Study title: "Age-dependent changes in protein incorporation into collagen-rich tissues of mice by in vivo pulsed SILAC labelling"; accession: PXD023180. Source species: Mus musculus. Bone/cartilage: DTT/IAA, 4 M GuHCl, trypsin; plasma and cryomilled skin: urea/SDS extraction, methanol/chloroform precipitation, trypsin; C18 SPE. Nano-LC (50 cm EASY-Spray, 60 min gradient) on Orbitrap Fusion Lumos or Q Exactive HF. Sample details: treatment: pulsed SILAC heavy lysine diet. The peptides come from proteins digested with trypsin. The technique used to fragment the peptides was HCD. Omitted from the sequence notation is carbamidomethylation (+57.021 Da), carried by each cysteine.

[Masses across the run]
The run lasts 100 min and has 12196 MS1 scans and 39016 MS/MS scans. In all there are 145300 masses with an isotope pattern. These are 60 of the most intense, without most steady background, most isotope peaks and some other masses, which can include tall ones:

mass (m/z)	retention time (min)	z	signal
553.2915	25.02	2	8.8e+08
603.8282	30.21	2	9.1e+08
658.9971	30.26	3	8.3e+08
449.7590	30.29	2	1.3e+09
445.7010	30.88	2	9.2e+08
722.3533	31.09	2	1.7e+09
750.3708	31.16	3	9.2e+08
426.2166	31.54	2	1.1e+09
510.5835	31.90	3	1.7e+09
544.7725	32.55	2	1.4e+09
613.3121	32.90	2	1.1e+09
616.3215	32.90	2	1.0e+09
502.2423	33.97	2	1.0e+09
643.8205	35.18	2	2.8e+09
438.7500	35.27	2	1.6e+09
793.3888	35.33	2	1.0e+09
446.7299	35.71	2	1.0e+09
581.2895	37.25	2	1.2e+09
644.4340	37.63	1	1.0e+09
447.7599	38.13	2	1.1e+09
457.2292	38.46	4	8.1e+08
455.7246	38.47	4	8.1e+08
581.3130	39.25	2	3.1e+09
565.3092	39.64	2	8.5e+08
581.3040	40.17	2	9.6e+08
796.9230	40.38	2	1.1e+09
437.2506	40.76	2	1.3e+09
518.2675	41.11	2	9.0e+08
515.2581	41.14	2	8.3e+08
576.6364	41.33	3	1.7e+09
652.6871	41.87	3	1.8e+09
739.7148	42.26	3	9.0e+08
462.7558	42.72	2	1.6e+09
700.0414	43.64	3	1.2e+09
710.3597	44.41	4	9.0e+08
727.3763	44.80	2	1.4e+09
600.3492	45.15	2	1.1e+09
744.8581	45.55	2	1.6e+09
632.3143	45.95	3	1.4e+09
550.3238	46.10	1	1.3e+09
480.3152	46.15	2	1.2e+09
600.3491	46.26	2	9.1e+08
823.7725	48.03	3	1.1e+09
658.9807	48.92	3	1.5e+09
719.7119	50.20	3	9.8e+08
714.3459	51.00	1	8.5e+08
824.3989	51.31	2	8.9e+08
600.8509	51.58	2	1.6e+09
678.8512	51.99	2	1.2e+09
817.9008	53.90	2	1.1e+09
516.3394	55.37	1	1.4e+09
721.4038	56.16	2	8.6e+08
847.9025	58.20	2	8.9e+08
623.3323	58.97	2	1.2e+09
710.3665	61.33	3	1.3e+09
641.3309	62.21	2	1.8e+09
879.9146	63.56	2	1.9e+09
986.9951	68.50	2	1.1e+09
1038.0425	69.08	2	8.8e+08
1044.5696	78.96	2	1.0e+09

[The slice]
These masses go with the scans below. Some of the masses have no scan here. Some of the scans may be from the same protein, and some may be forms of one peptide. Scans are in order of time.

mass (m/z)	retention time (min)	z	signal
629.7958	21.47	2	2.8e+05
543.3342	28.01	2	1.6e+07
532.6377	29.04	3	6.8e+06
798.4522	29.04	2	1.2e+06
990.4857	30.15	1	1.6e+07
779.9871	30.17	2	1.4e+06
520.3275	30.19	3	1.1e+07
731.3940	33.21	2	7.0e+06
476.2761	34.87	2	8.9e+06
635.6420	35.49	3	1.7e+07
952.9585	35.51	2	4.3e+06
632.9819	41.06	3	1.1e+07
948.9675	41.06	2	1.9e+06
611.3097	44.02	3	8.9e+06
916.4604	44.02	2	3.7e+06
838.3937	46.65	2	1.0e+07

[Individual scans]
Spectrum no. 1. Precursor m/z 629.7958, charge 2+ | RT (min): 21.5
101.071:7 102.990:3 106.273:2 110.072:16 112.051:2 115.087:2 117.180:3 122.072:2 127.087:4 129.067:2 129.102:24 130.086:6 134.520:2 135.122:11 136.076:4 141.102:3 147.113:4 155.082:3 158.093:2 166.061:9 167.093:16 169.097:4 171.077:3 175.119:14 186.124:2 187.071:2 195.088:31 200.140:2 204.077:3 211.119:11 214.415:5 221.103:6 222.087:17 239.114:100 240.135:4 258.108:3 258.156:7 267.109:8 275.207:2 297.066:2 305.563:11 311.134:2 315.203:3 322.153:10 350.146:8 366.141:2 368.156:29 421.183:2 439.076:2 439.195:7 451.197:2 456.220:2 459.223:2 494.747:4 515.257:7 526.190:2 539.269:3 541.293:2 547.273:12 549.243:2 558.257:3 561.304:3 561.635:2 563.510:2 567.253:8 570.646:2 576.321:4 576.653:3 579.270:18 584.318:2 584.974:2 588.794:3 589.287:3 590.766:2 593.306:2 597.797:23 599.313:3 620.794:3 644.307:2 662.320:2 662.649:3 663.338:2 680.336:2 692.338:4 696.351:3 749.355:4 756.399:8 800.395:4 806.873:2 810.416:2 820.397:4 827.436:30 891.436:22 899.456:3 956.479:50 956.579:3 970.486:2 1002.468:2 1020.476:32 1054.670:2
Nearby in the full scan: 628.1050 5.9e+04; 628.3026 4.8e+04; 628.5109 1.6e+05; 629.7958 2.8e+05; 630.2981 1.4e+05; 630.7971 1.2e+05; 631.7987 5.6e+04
Proposed peptide: THEAQIQEM[+15.9949]R (prob. 99%)
Source protein: Myosin-9 (Myh9, Q8VDD5)
Interpreted peaks: {"y1": 175.119, "y2": 322.153, "y3": 451.197, "y5": 692.338, "y6": 820.397, "y7": 891.436, "y8": 1020.476, "y9(2+)": 579.270, "b2": 239.114, "b3": 368.156, "b4": 439.195, "b5": 567.253, "b6": 680.336, "y1-NH3": 158.093, "y2-CH4SO": 258.156, "y4-CH4SO": 515.257, "y6-CH4SO": 756.399, "y7-CH4SO": 827.436, "y8-CH4SO": 956.479, "y8-H2O": 1002.468, "y9-CH4SO(2+)": 547.273, "b2-H2O": 221.103, "b3-H2O": 350.146, "b4-H2O": 421.183, "b5-H2O": 549.243, "b6-H2O": 662.320, "a2": 211.119, "precursor-CH4SO(2+)": 597.797, "precursor-H2O(2+)": 620.794, "int. QE": 258.108, "int. HE": 267.109, "imm(Q)": 101.071, "imm(H)": 110.072}

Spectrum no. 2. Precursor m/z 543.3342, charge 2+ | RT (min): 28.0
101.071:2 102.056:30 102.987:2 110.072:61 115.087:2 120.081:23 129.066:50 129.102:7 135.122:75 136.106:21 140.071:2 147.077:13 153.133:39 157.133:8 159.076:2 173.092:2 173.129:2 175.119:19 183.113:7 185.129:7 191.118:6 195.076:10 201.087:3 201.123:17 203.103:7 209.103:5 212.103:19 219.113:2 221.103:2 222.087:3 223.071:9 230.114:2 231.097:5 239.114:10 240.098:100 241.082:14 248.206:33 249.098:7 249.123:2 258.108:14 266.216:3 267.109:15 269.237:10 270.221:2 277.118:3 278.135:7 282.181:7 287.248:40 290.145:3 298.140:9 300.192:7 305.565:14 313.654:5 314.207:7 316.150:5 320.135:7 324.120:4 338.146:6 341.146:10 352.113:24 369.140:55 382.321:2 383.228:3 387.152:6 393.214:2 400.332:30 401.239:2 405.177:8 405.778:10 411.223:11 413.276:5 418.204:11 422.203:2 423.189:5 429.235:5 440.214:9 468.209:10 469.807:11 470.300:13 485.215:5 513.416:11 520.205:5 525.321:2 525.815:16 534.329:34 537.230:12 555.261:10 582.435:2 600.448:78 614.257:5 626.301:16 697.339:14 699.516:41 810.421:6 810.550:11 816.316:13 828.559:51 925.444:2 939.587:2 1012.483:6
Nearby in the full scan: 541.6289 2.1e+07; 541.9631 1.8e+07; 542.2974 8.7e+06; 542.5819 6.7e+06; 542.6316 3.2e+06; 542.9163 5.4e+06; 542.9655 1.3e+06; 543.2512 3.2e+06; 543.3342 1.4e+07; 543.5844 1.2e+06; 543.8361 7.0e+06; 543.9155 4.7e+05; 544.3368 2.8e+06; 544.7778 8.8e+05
Proposed peptide: EQEVSILK[+6.0201]K[+6.0201] (prob. 99%)
Source protein: Myosin-9 (Myh9, Q8VDD5)
Interpreted peaks: {"y1": 153.133, "y2": 287.248, "y3": 400.332, "y4": 513.416, "y5": 600.448, "y6": 699.516, "y7": 828.559, "b2": 258.108, "b3": 387.152, "y1-H2O": 135.122, "y1-NH3": 136.106, "y2-H2O": 269.237, "y2-NH3": 270.221, "y3-H2O": 382.321, "y5-H2O": 582.435, "y7-H2O": 810.550, "y7-H2O(2+)": 405.778, "y8-NH3": 939.587, "y8-H2O(2+)": 469.807, "y8-NH3(2+)": 470.300, "b2-H2O": 240.098, "b2-NH3": 241.082, "b3-H2O": 369.140, "b4-H2O": 468.209, "a1": 102.056, "a2": 230.114, "precursor-H2O(2+)": 534.329, "int. SI-CO": 173.129, "int. SI-H2O": 183.113, "int. SI": 201.123, "int. LK[+6.0201]": 248.206, "int. VSI-H2O": 282.181, "int. EVS-H2O": 298.140, "int. VSI": 300.192, "int. SIL": 314.207, "int. EVS": 316.150, "int. VSIL": 413.276, "int. EVSI": 429.235, "imm(Q)": 101.071}

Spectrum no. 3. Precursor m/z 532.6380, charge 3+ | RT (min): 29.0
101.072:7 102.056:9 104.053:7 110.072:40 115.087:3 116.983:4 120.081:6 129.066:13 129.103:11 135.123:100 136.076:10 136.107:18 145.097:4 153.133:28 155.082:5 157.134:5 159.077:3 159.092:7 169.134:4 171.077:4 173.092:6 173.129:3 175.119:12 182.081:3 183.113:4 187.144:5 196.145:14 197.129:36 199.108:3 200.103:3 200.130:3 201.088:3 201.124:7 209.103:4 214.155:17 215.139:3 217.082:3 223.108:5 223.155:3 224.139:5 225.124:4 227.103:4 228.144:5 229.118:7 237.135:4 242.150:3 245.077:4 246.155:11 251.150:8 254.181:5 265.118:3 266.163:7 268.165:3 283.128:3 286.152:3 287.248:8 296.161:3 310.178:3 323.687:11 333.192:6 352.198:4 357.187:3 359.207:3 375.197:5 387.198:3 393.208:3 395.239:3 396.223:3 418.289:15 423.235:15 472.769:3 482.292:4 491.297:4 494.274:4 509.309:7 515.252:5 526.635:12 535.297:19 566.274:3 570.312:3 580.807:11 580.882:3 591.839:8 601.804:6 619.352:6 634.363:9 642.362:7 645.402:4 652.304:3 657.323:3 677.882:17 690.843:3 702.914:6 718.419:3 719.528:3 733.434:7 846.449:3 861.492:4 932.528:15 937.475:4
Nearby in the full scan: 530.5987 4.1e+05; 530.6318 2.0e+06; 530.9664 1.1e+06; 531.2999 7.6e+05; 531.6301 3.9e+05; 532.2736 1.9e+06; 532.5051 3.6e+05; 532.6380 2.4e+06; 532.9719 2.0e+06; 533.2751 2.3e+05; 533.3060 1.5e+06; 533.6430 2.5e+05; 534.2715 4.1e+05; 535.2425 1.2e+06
Proposed peptide: QIATLHAQVTDMK[+6.0201]K[+6.0201] (prob. 99%)
Source protein: Myosin-9 (Myh9, Q8VDD5)
Interpreted peaks: {"y1": 153.133, "y2": 287.248, "y3": 418.289, "y5": 634.363, "y6": 733.434, "y7": 861.492, "y8": 932.528, "y9(2+)": 535.297, "y10(2+)": 591.839, "y11(2+)": 642.362, "y12(2+)": 677.882, "b2": 242.150, "y1-H2O": 135.123, "y1-NH3": 136.107, "b2-H2O": 224.139, "b2-NH3": 225.124, "b3-NH3": 296.161, "b4-H2O": 396.223, "b5-H2O": 509.309, "b6-H2O(2+)": 323.687, "b7-H2O(2+)": 359.207, "b8-NH3": 846.449, "b8-H2O(2+)": 423.235, "b9-H2O(2+)": 472.769, "b11-H2O(2+)": 580.807, "a1": 101.072, "a2": 214.155, "precursor-H2O(3+)": 526.635, "int. TLH": 352.198, "imm(M)": 104.053, "imm(H)": 110.072}

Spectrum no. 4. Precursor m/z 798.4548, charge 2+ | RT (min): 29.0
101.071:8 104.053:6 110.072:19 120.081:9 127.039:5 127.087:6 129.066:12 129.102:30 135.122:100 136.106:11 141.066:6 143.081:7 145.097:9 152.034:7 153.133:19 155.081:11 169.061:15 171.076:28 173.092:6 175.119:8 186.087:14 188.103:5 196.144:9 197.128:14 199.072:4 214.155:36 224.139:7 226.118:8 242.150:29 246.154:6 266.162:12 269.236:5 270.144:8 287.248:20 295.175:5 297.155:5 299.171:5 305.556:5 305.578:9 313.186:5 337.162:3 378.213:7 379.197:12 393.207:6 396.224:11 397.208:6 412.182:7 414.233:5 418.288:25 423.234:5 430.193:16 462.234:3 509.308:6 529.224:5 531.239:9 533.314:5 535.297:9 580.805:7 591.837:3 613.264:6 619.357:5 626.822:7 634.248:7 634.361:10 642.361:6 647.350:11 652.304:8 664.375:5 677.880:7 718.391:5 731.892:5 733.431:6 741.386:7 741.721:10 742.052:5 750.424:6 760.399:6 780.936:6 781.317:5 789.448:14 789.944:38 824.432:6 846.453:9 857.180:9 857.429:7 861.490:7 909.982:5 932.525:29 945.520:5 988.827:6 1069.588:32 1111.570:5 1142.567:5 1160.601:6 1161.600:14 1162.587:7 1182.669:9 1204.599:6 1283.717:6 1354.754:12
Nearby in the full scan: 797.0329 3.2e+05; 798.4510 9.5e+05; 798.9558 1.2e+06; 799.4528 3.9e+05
The same neutral mass as scan 3, in a different charge state and at about the same time. Shared peaks include that scan's y5, y6, y7, y8, y9(2+), y10(2+), y11(2+) and y12(2+).
Proposed peptide: QIATLHAQVTDMK[+6.0201]K[+6.0201] (prob. 99%)
Source protein: Myosin-9 (Myh9, Q8VDD5)
Interpreted peaks: {"y1": 153.133, "y2": 287.248, "y3": 418.288, "y4": 533.314, "y5": 634.361, "y6": 733.431, "y7": 861.490, "y8": 932.525, "y9": 1069.588, "y9(2+)": 535.297, "y10": 1182.669, "y10(2+)": 591.837, "y11": 1283.717, "y11(2+)": 642.361, "y12": 1354.754, "y12(2+)": 677.880, "b2": 242.150, "b3": 313.186, "b4": 414.233, "b6": 664.375, "y1-H2O": 135.122, "y1-NH3": 136.106, "y2-H2O": 269.236, "b2-H2O": 224.139, "b3-H2O": 295.175, "b4-H2O": 396.224, "b4-NH3": 397.208, "b5-H2O": 509.308, "b6-NH3": 647.350, "b7-NH3": 718.391, "b8-NH3": 846.453, "b8-H2O(2+)": 423.234, "b9-NH3": 945.520, "b11-H2O": 1160.601, "b11-H2O(2+)": 580.805, "a1": 101.071, "a2": 214.155, "precursor-H2O(2+)": 789.448, "precursor-NH3(2+)": 789.944, "int. AT-CO": 145.097, "int. AT-H2O": 155.081, "int. AT": 173.092, "int. MK[+6.0201]": 266.162, "int. AQV": 299.171, "int. HAQ": 337.162, "imm(M)": 104.053, "imm(H)": 110.072}

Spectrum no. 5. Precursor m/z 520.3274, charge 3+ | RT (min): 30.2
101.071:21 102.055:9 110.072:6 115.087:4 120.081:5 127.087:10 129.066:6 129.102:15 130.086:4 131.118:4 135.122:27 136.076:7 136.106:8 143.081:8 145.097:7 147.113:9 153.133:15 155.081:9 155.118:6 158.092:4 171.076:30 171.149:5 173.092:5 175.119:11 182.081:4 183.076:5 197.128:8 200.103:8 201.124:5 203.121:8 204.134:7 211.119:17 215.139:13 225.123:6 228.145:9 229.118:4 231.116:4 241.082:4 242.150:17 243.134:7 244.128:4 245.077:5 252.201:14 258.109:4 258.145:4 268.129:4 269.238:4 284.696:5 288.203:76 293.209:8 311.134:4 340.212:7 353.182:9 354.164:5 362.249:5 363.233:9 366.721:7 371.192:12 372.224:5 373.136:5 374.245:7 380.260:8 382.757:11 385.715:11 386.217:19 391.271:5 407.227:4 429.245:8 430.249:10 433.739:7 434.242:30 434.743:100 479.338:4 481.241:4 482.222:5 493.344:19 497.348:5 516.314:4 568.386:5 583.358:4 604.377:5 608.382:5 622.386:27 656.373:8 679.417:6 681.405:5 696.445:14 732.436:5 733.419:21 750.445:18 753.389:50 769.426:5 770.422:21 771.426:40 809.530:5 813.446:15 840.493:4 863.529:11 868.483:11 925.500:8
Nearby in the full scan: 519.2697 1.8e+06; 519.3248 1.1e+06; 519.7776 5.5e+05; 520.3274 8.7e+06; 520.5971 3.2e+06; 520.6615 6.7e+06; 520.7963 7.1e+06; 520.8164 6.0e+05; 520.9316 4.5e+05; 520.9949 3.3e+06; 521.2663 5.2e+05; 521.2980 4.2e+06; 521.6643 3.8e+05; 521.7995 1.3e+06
Proposed peptide: K[+6.0201]K[+6.0201]VEAQLQELQVK[+6.0201] (prob. 99%)
Source protein: Myosin-9 (Myh9, Q8VDD5)
Interpreted peaks: {"y1": 153.133, "y2": 252.201, "y3": 380.260, "y4": 493.344, "y5": 622.386, "y6": 750.445, "y7": 863.529, "b2": 269.238, "b2(2+)": 135.122, "b4": 497.348, "b5": 568.386, "b5(2+)": 284.696, "b6": 696.445, "b7": 809.530, "y1-NH3": 136.106, "y3-H2O": 362.249, "y3-NH3": 363.233, "y5-H2O": 604.377, "y6-H2O": 732.436, "y6-NH3": 733.419, "y6-H2O(2+)": 366.721, "b4-H2O": 479.338, "b6-NH3": 679.417, "b6-NH3(2+)": 340.212, "int. LQE-H2O": 353.182, "int. LQE": 371.192, "imm(Q)": 101.071, "imm(E)": 102.055}

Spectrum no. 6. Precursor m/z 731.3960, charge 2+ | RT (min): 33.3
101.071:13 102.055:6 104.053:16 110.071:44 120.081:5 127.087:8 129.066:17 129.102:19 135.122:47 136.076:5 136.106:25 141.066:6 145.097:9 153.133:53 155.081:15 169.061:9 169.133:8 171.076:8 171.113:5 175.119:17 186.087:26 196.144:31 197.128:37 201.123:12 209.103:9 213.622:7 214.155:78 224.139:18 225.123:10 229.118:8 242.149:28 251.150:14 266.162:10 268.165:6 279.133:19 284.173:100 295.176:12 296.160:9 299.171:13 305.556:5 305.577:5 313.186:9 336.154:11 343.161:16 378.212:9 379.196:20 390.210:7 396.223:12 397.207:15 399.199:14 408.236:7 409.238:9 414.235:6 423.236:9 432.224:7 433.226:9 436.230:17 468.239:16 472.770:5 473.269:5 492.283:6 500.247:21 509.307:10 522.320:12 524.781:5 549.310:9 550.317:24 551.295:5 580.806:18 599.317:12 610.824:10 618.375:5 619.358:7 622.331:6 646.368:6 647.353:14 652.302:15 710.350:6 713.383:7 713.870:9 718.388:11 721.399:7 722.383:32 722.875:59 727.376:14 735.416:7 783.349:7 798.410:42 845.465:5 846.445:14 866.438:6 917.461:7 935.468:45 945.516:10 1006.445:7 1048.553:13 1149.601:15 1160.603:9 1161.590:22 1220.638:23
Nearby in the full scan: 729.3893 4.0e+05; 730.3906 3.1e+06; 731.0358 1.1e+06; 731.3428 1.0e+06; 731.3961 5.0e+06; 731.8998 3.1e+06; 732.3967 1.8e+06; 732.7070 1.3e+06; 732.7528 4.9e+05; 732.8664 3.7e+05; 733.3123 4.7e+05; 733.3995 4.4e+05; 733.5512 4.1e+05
Relative to scan 3, the neutral mass is about 134.11 Da lighter. Recurring here: that scan's b2 and y1. Moved by the same mass: scan 3's y3 to 284.173 (y2 here), y5 to 500.247 (y4 here), y6 to 599.317 (y5 here), y7 to 727.376 (y6 here), y8 to 798.410 (y7 here).
Proposed peptide: QIATLHAQVTDMK[+6.0201] (prob. 99%)
Source protein: Myosin-9 (Myh9, Q8VDD5)
Interpreted peaks: {"y1": 153.133, "y2": 284.173, "y3": 399.199, "y4": 500.247, "y5": 599.317, "y6": 727.376, "y7": 798.410, "y8": 935.468, "y8(2+)": 468.239, "y9": 1048.553, "y9(2+)": 524.781, "y10": 1149.601, "y11": 1220.638, "y11(2+)": 610.824, "b2": 242.149, "b3": 313.186, "b4": 414.235, "b7": 735.416, "y1-H2O": 135.122, "y1-NH3": 136.106, "y2-H2O": 266.162, "y6-NH3": 710.350, "y8-H2O": 917.461, "b2-H2O": 224.139, "b2-NH3": 225.123, "b3-H2O": 295.176, "b3-NH3": 296.160, "b4-H2O": 396.223, "b4-NH3": 397.207, "b5-H2O": 509.307, "b6-H2O": 646.368, "b6-NH3": 647.353, "b7-NH3": 718.388, "b8-H2O": 845.465, "b8-NH3": 846.445, "b8-H2O(2+)": 423.236, "b9-NH3": 945.516, "b9-H2O(2+)": 472.770, "b11-H2O": 1160.603, "b11-NH3": 1161.590, "b11-H2O(2+)": 580.806, "a1": 101.071, "a2": 214.155, "precursor-H2O(2+)": 722.383, "precursor-NH3(2+)": 722.875, "int. VT": 201.123, "int. HA": 209.103, "int. LH": 251.150, "int. AQV": 299.171, "int. HAQV": 436.230, "imm(M)": 104.053, "imm(H)": 110.071, "b9-H2O(2+) M+1": 473.269}

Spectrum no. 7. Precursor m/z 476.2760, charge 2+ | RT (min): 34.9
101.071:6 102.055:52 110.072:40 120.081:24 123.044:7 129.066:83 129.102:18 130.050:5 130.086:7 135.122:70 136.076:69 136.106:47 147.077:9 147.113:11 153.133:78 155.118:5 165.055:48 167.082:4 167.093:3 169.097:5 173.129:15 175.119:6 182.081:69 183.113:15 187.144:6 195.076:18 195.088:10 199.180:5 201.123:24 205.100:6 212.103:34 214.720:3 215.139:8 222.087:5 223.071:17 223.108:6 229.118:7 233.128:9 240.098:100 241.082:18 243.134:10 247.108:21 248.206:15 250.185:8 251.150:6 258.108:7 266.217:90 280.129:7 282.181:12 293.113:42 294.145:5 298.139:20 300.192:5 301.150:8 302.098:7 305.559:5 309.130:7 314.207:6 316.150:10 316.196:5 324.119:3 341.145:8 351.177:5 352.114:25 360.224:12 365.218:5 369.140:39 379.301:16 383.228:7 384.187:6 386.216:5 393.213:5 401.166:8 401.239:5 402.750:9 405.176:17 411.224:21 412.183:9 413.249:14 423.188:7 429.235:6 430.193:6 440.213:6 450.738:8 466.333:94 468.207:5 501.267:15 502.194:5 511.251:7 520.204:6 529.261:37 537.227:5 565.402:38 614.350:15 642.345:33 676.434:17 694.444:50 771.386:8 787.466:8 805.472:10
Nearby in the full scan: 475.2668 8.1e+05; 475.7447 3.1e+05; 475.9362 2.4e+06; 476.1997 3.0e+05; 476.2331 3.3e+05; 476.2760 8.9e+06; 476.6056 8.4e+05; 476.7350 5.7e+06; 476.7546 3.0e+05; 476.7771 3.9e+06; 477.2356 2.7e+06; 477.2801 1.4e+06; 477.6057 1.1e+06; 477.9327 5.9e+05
Against scan 2, this peptide measures about 134.12 Da lighter. Recurring here: that scan's b2 and y1. Shifted by that mass: scan 2's y3 to 266.217 (y2 here), y4 to 379.301 (y3 here), y5 to 466.333 (y4 here), y6 to 565.402 (y5 here), y7 to 694.444 (y6 here).
Proposed peptide: EQEVSILK[+6.0201] (prob. 99%)
Source protein: Myosin-9 (Myh9, Q8VDD5)
Interpreted peaks: {"y1": 153.133, "y2": 266.217, "y3": 379.301, "y4": 466.333, "y5": 565.402, "y6": 694.444, "b2": 258.108, "y1-H2O": 135.122, "y1-NH3": 136.106, "y2-H2O": 248.206, "y6-H2O": 676.434, "y7-NH3": 805.472, "y7-H2O(2+)": 402.750, "b2-H2O": 240.098, "b2-NH3": 241.082, "b3-H2O": 369.140, "b4-H2O": 468.207, "a1": 102.055, "int. VSI-H2O": 282.181, "int. EVS-H2O": 298.139, "int. VSI": 300.192, "int. SIL": 314.207, "int. EVS": 316.150, "int. EVSI": 429.235, "imm(Q)": 101.071}

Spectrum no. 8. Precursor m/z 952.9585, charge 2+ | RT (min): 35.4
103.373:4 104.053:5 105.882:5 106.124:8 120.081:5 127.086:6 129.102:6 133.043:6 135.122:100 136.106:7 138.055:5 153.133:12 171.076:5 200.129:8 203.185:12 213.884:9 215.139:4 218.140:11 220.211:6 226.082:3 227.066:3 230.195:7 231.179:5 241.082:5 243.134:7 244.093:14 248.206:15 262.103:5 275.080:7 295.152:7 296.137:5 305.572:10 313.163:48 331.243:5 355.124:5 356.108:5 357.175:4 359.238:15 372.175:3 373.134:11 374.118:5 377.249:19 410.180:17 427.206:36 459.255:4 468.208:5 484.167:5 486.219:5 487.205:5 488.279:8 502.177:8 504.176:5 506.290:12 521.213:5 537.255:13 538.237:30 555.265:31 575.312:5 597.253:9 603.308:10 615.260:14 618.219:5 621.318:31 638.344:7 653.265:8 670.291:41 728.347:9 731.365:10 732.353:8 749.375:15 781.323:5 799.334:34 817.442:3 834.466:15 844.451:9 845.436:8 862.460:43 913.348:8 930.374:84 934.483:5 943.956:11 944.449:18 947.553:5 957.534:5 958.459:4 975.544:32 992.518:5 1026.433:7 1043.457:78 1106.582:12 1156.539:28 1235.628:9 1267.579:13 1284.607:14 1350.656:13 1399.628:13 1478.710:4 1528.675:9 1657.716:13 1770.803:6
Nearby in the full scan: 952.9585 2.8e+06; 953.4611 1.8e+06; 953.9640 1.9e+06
Proposed peptide: K[+6.0201]LEEDQIIMEDQNCK[+6.0201] (prob. 99%)
Source protein: Myosin-9 (Myh9, Q8VDD5)
Interpreted peaks: {"y1": 153.133, "y2": 313.163, "y3": 427.206, "y4": 555.265, "y5": 670.291, "y6": 799.334, "y7": 930.374, "y8": 1043.457, "y9": 1156.539, "y10": 1284.607, "y11": 1399.628, "y12": 1528.675, "y13": 1657.716, "y14": 1770.803, "b2": 248.206, "b3": 377.249, "b4": 506.290, "b5": 621.318, "b6": 749.375, "b7": 862.460, "b8": 975.544, "b8(2+)": 488.279, "b9": 1106.582, "b10": 1235.628, "b11": 1350.656, "b12": 1478.710, "y1-H2O": 135.122, "y1-NH3": 136.106, "y2-H2O": 295.152, "y2-NH3": 296.137, "y3-NH3": 410.180, "y4-H2O": 537.255, "y4-NH3": 538.237, "y5-NH3": 653.265, "y6-H2O": 781.323, "y7-NH3": 913.348, "y8-NH3": 1026.433, "y10-NH3": 1267.579, "b2-H2O": 230.195, "b2-NH3": 231.179, "b3-H2O": 359.238, "b5-H2O": 603.308, "b6-H2O": 731.365, "b6-NH3": 732.353, "b7-H2O": 844.451, "b7-NH3": 845.436, "b8-H2O": 957.534, "a2": 220.211, "a7": 834.466, "a8": 947.553, "precursor-H2O(2+)": 943.956, "precursor-NH3(2+)": 944.449, "int. LE-CO": 215.139, "int. LE": 243.134, "int. DQ": 244.093, "int. NC": 275.080, "int. EDQ-H2O": 355.124, "int. EED-H2O": 356.108, "int. DQI": 357.175, "int. LEE": 372.175, "int. EDQ": 373.134, "int. EED": 374.118, "int. EDQI": 486.219, "int. LEED": 487.205, "int. EEDQ": 502.177, "int. MEDQ": 504.176, "imm(M)": 104.053, "imm(C(cam))": 133.043}

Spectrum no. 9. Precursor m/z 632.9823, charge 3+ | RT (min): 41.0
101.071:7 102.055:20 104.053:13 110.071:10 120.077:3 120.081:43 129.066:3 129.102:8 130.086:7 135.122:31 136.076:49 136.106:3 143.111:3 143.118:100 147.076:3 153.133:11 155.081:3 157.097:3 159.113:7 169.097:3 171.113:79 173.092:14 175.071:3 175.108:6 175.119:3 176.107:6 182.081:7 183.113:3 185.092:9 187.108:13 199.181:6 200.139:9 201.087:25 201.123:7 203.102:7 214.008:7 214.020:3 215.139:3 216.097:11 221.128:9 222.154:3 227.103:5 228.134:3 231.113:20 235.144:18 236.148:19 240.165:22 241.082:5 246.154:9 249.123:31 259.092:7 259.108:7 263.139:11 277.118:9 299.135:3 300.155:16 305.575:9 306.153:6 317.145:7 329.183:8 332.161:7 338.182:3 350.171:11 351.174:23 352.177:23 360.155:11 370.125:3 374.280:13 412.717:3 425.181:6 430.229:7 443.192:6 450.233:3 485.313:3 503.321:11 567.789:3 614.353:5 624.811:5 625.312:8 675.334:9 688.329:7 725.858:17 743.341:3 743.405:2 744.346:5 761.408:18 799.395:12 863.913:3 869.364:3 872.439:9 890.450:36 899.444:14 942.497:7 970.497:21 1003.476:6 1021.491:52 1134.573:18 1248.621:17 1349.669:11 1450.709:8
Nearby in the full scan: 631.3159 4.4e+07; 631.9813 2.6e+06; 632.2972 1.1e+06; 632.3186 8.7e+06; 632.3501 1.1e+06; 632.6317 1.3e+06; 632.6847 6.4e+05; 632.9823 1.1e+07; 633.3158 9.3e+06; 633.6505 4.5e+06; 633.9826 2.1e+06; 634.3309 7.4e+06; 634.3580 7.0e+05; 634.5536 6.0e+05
Proposed peptide: VAEFTTNLMEEEEK[+6.0201]SK[+6.0201] (prob. 99%)
Source protein: Myosin-9 (Myh9, Q8VDD5)
Interpreted peaks: {"y1": 153.133, "y2": 240.165, "y3": 374.280, "y4": 503.321, "y6": 761.408, "y7": 890.450, "y8": 1021.491, "y9": 1134.573, "y9(2+)": 567.789, "y10": 1248.621, "y10(2+)": 624.811, "y11": 1349.669, "y11(2+)": 675.334, "y12": 1450.709, "y12(2+)": 725.858, "y13(2+)": 799.395, "y14(2+)": 863.913, "b2": 171.113, "b3": 300.155, "y1-H2O": 135.122, "y1-NH3": 136.106, "y2-H2O": 222.154, "y4-H2O": 485.313, "y5-H2O": 614.353, "y7-H2O": 872.439, "y8-H2O": 1003.476, "a2": 143.118, "int. AE-CO": 173.092, "int. TT-CO": 175.108, "int. TT-H2O": 185.092, "int. NL-CO": 200.139, "int. AE": 201.087, "int. TT": 203.102, "int. TN": 216.097, "int. FT-CO": 221.128, "int. NL": 228.134, "int. FT-H2O": 231.113, "int. EE-H2O": 241.082, "int. FT": 249.123, "int. EE": 259.092, "int. EF-H2O": 259.108, "int. EF": 277.118, "int. TTN-H2O": 299.135, "int. TTN": 317.145, "int. TNL": 329.183, "int. FTT-H2O": 332.161, "int. FTT": 350.171, "int. TTNL": 430.229, "imm(E)": 102.055, "imm(M)": 104.053, "imm(F)": 120.081, "y10(2+) M+1": 625.312}

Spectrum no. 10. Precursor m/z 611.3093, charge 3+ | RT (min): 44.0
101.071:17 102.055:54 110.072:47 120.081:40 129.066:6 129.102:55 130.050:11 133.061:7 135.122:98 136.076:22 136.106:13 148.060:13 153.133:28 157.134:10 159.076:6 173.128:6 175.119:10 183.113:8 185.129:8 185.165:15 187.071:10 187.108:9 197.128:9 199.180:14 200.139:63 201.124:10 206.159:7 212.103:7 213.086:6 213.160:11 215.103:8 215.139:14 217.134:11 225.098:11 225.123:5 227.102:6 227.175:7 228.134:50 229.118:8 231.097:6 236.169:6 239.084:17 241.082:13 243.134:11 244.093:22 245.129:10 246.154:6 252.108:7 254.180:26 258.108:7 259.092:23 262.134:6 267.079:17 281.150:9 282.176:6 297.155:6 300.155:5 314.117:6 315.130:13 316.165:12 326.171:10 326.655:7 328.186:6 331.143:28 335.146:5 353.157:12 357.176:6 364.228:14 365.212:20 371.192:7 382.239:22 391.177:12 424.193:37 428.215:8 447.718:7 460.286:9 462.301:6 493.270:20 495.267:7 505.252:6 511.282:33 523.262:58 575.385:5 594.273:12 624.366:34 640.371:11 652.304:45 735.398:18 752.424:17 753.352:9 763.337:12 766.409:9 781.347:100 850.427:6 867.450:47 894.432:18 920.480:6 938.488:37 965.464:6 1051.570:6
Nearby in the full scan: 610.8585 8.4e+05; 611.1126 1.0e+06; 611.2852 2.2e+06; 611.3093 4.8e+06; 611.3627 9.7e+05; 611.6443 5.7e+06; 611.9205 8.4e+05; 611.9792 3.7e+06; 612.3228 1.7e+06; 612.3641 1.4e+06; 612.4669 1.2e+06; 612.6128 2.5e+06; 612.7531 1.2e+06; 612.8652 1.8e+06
Proposed peptide: HSQAVEELADQLEQTK[+6.0201] (prob. 99%)
Source protein: Myosin-9 (Myh9, Q8VDD5)
Interpreted peaks: {"y1": 153.133, "y2": 254.180, "y3": 382.239, "y4": 511.282, "y5": 624.366, "y6": 752.424, "y7": 867.450, "y8": 938.488, "y9": 1051.570, "b2": 225.098, "b3": 353.157, "b4": 424.193, "b5": 523.262, "b5(2+)": 262.134, "b6": 652.304, "b6(2+)": 326.655, "b7": 781.347, "b7(2+)": 391.177, "b8": 894.432, "b8(2+)": 447.718, "b9": 965.464, "y1-H2O": 135.122, "y1-NH3": 136.106, "y2-H2O": 236.169, "y3-H2O": 364.228, "y3-NH3": 365.212, "y4-H2O": 493.270, "y6-NH3": 735.398, "y7-NH3": 850.427, "y8-H2O": 920.480, "b3-H2O": 335.146, "b5-H2O": 505.252, "b7-H2O": 763.337, "a5": 495.267, "a7": 753.352, "int. LA-CO": 157.134, "int. AD-CO": 159.076, "int. LA": 185.129, "int. AD": 187.071, "int. VE-CO": 201.124, "int. EL-CO": 215.139, "int. EL-H2O": 225.123, "int. VE": 229.118, "int. EE-CO": 231.097, "int. EE-H2O": 241.082, "int. EL": 243.134, "int. DQ": 244.093, "int. EQ": 258.108, "int. EE": 259.092, "int. AVE": 300.155, "int. ADQ": 315.130, "int. DQL": 357.176, "int. QLE": 371.192, "int. QAVE": 428.215, "imm(Q)": 101.071, "imm(E)": 102.055, "imm(H)": 110.072}

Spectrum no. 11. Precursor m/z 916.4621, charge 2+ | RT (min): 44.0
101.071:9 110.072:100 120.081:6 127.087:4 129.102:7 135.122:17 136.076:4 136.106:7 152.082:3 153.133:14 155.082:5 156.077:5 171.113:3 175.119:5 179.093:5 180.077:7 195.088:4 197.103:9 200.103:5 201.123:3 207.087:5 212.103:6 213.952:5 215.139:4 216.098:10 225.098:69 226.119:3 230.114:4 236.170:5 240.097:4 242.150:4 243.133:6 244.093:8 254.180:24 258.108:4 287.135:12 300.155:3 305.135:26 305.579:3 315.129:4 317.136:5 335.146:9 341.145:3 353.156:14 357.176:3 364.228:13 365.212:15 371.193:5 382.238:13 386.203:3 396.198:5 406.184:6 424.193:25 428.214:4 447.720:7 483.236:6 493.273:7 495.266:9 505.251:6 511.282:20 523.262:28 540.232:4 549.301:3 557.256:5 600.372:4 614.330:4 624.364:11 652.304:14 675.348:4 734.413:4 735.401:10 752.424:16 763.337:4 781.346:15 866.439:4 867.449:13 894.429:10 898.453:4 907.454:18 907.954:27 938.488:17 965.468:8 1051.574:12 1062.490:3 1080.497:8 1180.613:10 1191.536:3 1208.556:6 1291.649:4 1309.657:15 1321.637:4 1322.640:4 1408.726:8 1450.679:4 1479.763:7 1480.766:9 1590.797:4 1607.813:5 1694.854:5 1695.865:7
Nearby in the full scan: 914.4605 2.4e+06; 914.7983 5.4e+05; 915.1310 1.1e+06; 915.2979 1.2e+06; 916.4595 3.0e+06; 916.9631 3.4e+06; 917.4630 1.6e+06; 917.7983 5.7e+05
The same neutral mass as scan 10, at another charge and at about the same time. The peaks in common include scan 10's y2, y3, y4, y5, y6, y7, y8 and y9.
Proposed peptide: HSQAVEELADQLEQTK[+6.0201] (prob. 99%)
Source protein: Myosin-9 (Myh9, Q8VDD5)
Interpreted peaks: {"y1": 153.133, "y2": 254.180, "y3": 382.238, "y4": 511.282, "y5": 624.364, "y6": 752.424, "y7": 867.449, "y8": 938.488, "y9": 1051.574, "y10": 1180.613, "y11": 1309.657, "y12": 1408.726, "y13": 1479.763, "y14": 1607.813, "y15": 1694.854, "b2": 225.098, "b3": 353.156, "b4": 424.193, "b5": 523.262, "b6": 652.304, "b7": 781.346, "b8": 894.429, "b8(2+)": 447.720, "b9": 965.468, "b9(2+)": 483.236, "b10": 1080.497, "b11": 1208.556, "b12": 1321.637, "b13": 1450.679, "y1-H2O": 135.122, "y1-NH3": 136.106, "y2-H2O": 236.170, "y3-H2O": 364.228, "y3-NH3": 365.212, "y4-H2O": 493.273, "y6-H2O": 734.413, "y6-NH3": 735.401, "y11-H2O": 1291.649, "y14-NH3": 1590.797, "b2-H2O": 207.087, "b3-H2O": 335.146, "b4-H2O": 406.184, "b5-H2O": 505.251, "b7-H2O": 763.337, "b10-H2O": 1062.490, "b11-NH3": 1191.536, "a2": 197.103, "a4": 396.198, "a5": 495.266, "a8": 866.439, "precursor-H2O(2+)": 907.454, "precursor-NH3(2+)": 907.954, "int. AV": 171.113, "int. QA": 200.103, "int. QT-H2O": 212.103, "int. EL-CO": 215.139, "int. SQ": 216.098, "int. QT": 230.114, "int. EQ-H2O": 240.097, "int. QL": 242.150, "int. EL": 243.133, "int. DQ": 244.093, "int. EQ": 258.108, "int. SQA": 287.135, "int. AVE": 300.155, "int. ADQ": 315.129, "int. DQL": 357.176, "int. QLE": 371.193, "int. SQAV": 386.203, "int. QAVE": 428.214, "imm(Q)": 101.071, "imm(H)": 110.072, "b12 M+1": 1322.640, "y13 M+1": 1480.766, "y15 M+1": 1695.865}

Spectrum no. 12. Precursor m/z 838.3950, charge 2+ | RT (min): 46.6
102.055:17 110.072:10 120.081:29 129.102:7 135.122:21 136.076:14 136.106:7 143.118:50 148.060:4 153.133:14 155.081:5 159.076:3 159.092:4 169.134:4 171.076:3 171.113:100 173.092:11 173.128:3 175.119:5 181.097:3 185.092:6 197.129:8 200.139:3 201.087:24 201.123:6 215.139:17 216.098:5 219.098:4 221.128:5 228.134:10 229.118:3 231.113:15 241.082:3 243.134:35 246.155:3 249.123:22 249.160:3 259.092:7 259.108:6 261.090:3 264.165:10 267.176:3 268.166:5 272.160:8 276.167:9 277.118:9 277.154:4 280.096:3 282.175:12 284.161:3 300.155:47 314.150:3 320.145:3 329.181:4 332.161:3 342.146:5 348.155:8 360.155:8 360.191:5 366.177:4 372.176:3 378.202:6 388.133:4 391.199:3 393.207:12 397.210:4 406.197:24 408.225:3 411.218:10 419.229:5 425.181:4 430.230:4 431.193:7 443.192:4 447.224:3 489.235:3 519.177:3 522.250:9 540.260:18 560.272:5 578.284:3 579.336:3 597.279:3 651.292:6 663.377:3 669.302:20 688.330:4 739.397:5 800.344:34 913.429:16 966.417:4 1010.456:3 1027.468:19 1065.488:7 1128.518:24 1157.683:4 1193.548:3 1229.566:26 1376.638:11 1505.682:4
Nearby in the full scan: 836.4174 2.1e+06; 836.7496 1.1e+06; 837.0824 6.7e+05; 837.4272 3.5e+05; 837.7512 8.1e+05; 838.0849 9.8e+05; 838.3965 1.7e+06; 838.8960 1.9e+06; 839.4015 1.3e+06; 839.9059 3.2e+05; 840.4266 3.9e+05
Compared with scan 9, this peptide measures about 221.15 Da lighter. The peaks in common include that scan's b2, b3 and y1. Moved by the same mass: that scan's y4 to 282.175 (y2 here), y6 to 540.260 (y4 here), y7 to 669.302 (y5 here), y8 to 800.344 (y6 here), y9 to 913.429 (y7 here).
Proposed peptide: VAEFTTNLMEEEEK[+6.0201] (prob. 99%)
Source protein: Myosin-9 (Myh9, Q8VDD5)
Interpreted peaks: {"y1": 153.133, "y2": 282.175, "y3": 411.218, "y4": 540.260, "y5": 669.302, "y6": 800.344, "y7": 913.429, "y8": 1027.468, "y9": 1128.518, "y10": 1229.566, "y11": 1376.638, "y12": 1505.682, "b2": 171.113, "b3": 300.155, "b4": 447.224, "y1-H2O": 135.122, "y1-NH3": 136.106, "y2-H2O": 264.165, "y3-H2O": 393.207, "y4-H2O": 522.250, "y5-H2O": 651.292, "a2": 143.118, "a3": 272.160, "a4": 419.229, "int. AE-CO": 173.092, "int. NL-CO": 200.139, "int. AE": 201.087, "int. TN": 216.098, "int. FT-CO": 221.128, "int. NL": 228.134, "int. FT-H2O": 231.113, "int. EE-H2O": 241.082, "int. FT": 249.123, "int. EE": 259.092, "int. EF-H2O": 259.108, "int. ME": 261.090, "int. EF": 277.118, "int. TNL": 329.181, "int. AEF": 348.155, "int. EEE": 388.133, "int. TTNL": 430.230, "int. MEEE": 519.177, "imm(E)": 102.055, "imm(F)": 120.081}

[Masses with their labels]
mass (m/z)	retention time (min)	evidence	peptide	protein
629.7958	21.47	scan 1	THEAQIQEM[+15.9949]R	Myh9
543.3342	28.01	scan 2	EQEVSILK[+6.0201]K[+6.0201]	Myh9
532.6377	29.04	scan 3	QIATLHAQVTDMK[+6.0201]K[+6.0201]	Myh9
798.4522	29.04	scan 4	QIATLHAQVTDMK[+6.0201]K[+6.0201]	Myh9
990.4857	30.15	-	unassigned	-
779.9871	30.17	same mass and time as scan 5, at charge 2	K[+6.0201]K[+6.0201]VEAQLQELQVK[+6.0201]	Myh9
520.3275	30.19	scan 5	K[+6.0201]K[+6.0201]VEAQLQELQVK[+6.0201]	Myh9
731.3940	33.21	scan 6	QIATLHAQVTDMK[+6.0201]	Myh9
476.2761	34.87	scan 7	EQEVSILK[+6.0201]	Myh9
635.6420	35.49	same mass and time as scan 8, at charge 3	K[+6.0201]LEEDQIIMEDQNCK[+6.0201]	Myh9
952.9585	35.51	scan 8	K[+6.0201]LEEDQIIMEDQNCK[+6.0201]	Myh9
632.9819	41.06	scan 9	VAEFTTNLMEEEEK[+6.0201]SK[+6.0201]	Myh9
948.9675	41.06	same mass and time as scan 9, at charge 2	VAEFTTNLMEEEEK[+6.0201]SK[+6.0201]	Myh9
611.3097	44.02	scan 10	HSQAVEELADQLEQTK[+6.0201]	Myh9
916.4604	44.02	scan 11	HSQAVEELADQLEQTK[+6.0201]	Myh9
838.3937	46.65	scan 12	VAEFTTNLMEEEEK[+6.0201]	Myh9

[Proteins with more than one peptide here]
- Scans 1, 2, 3, 4, 5, 6, 7, 8, 9, 10, 11 and 12: 10 peptides of Myosin-9 (Myh9, Q8VDD5). These scans cover residues 975-989, 1001-1016, 1166-1174, 1182-1191, 1194-1209, 1248-1260 and 1358-1371 of its 1960 residues.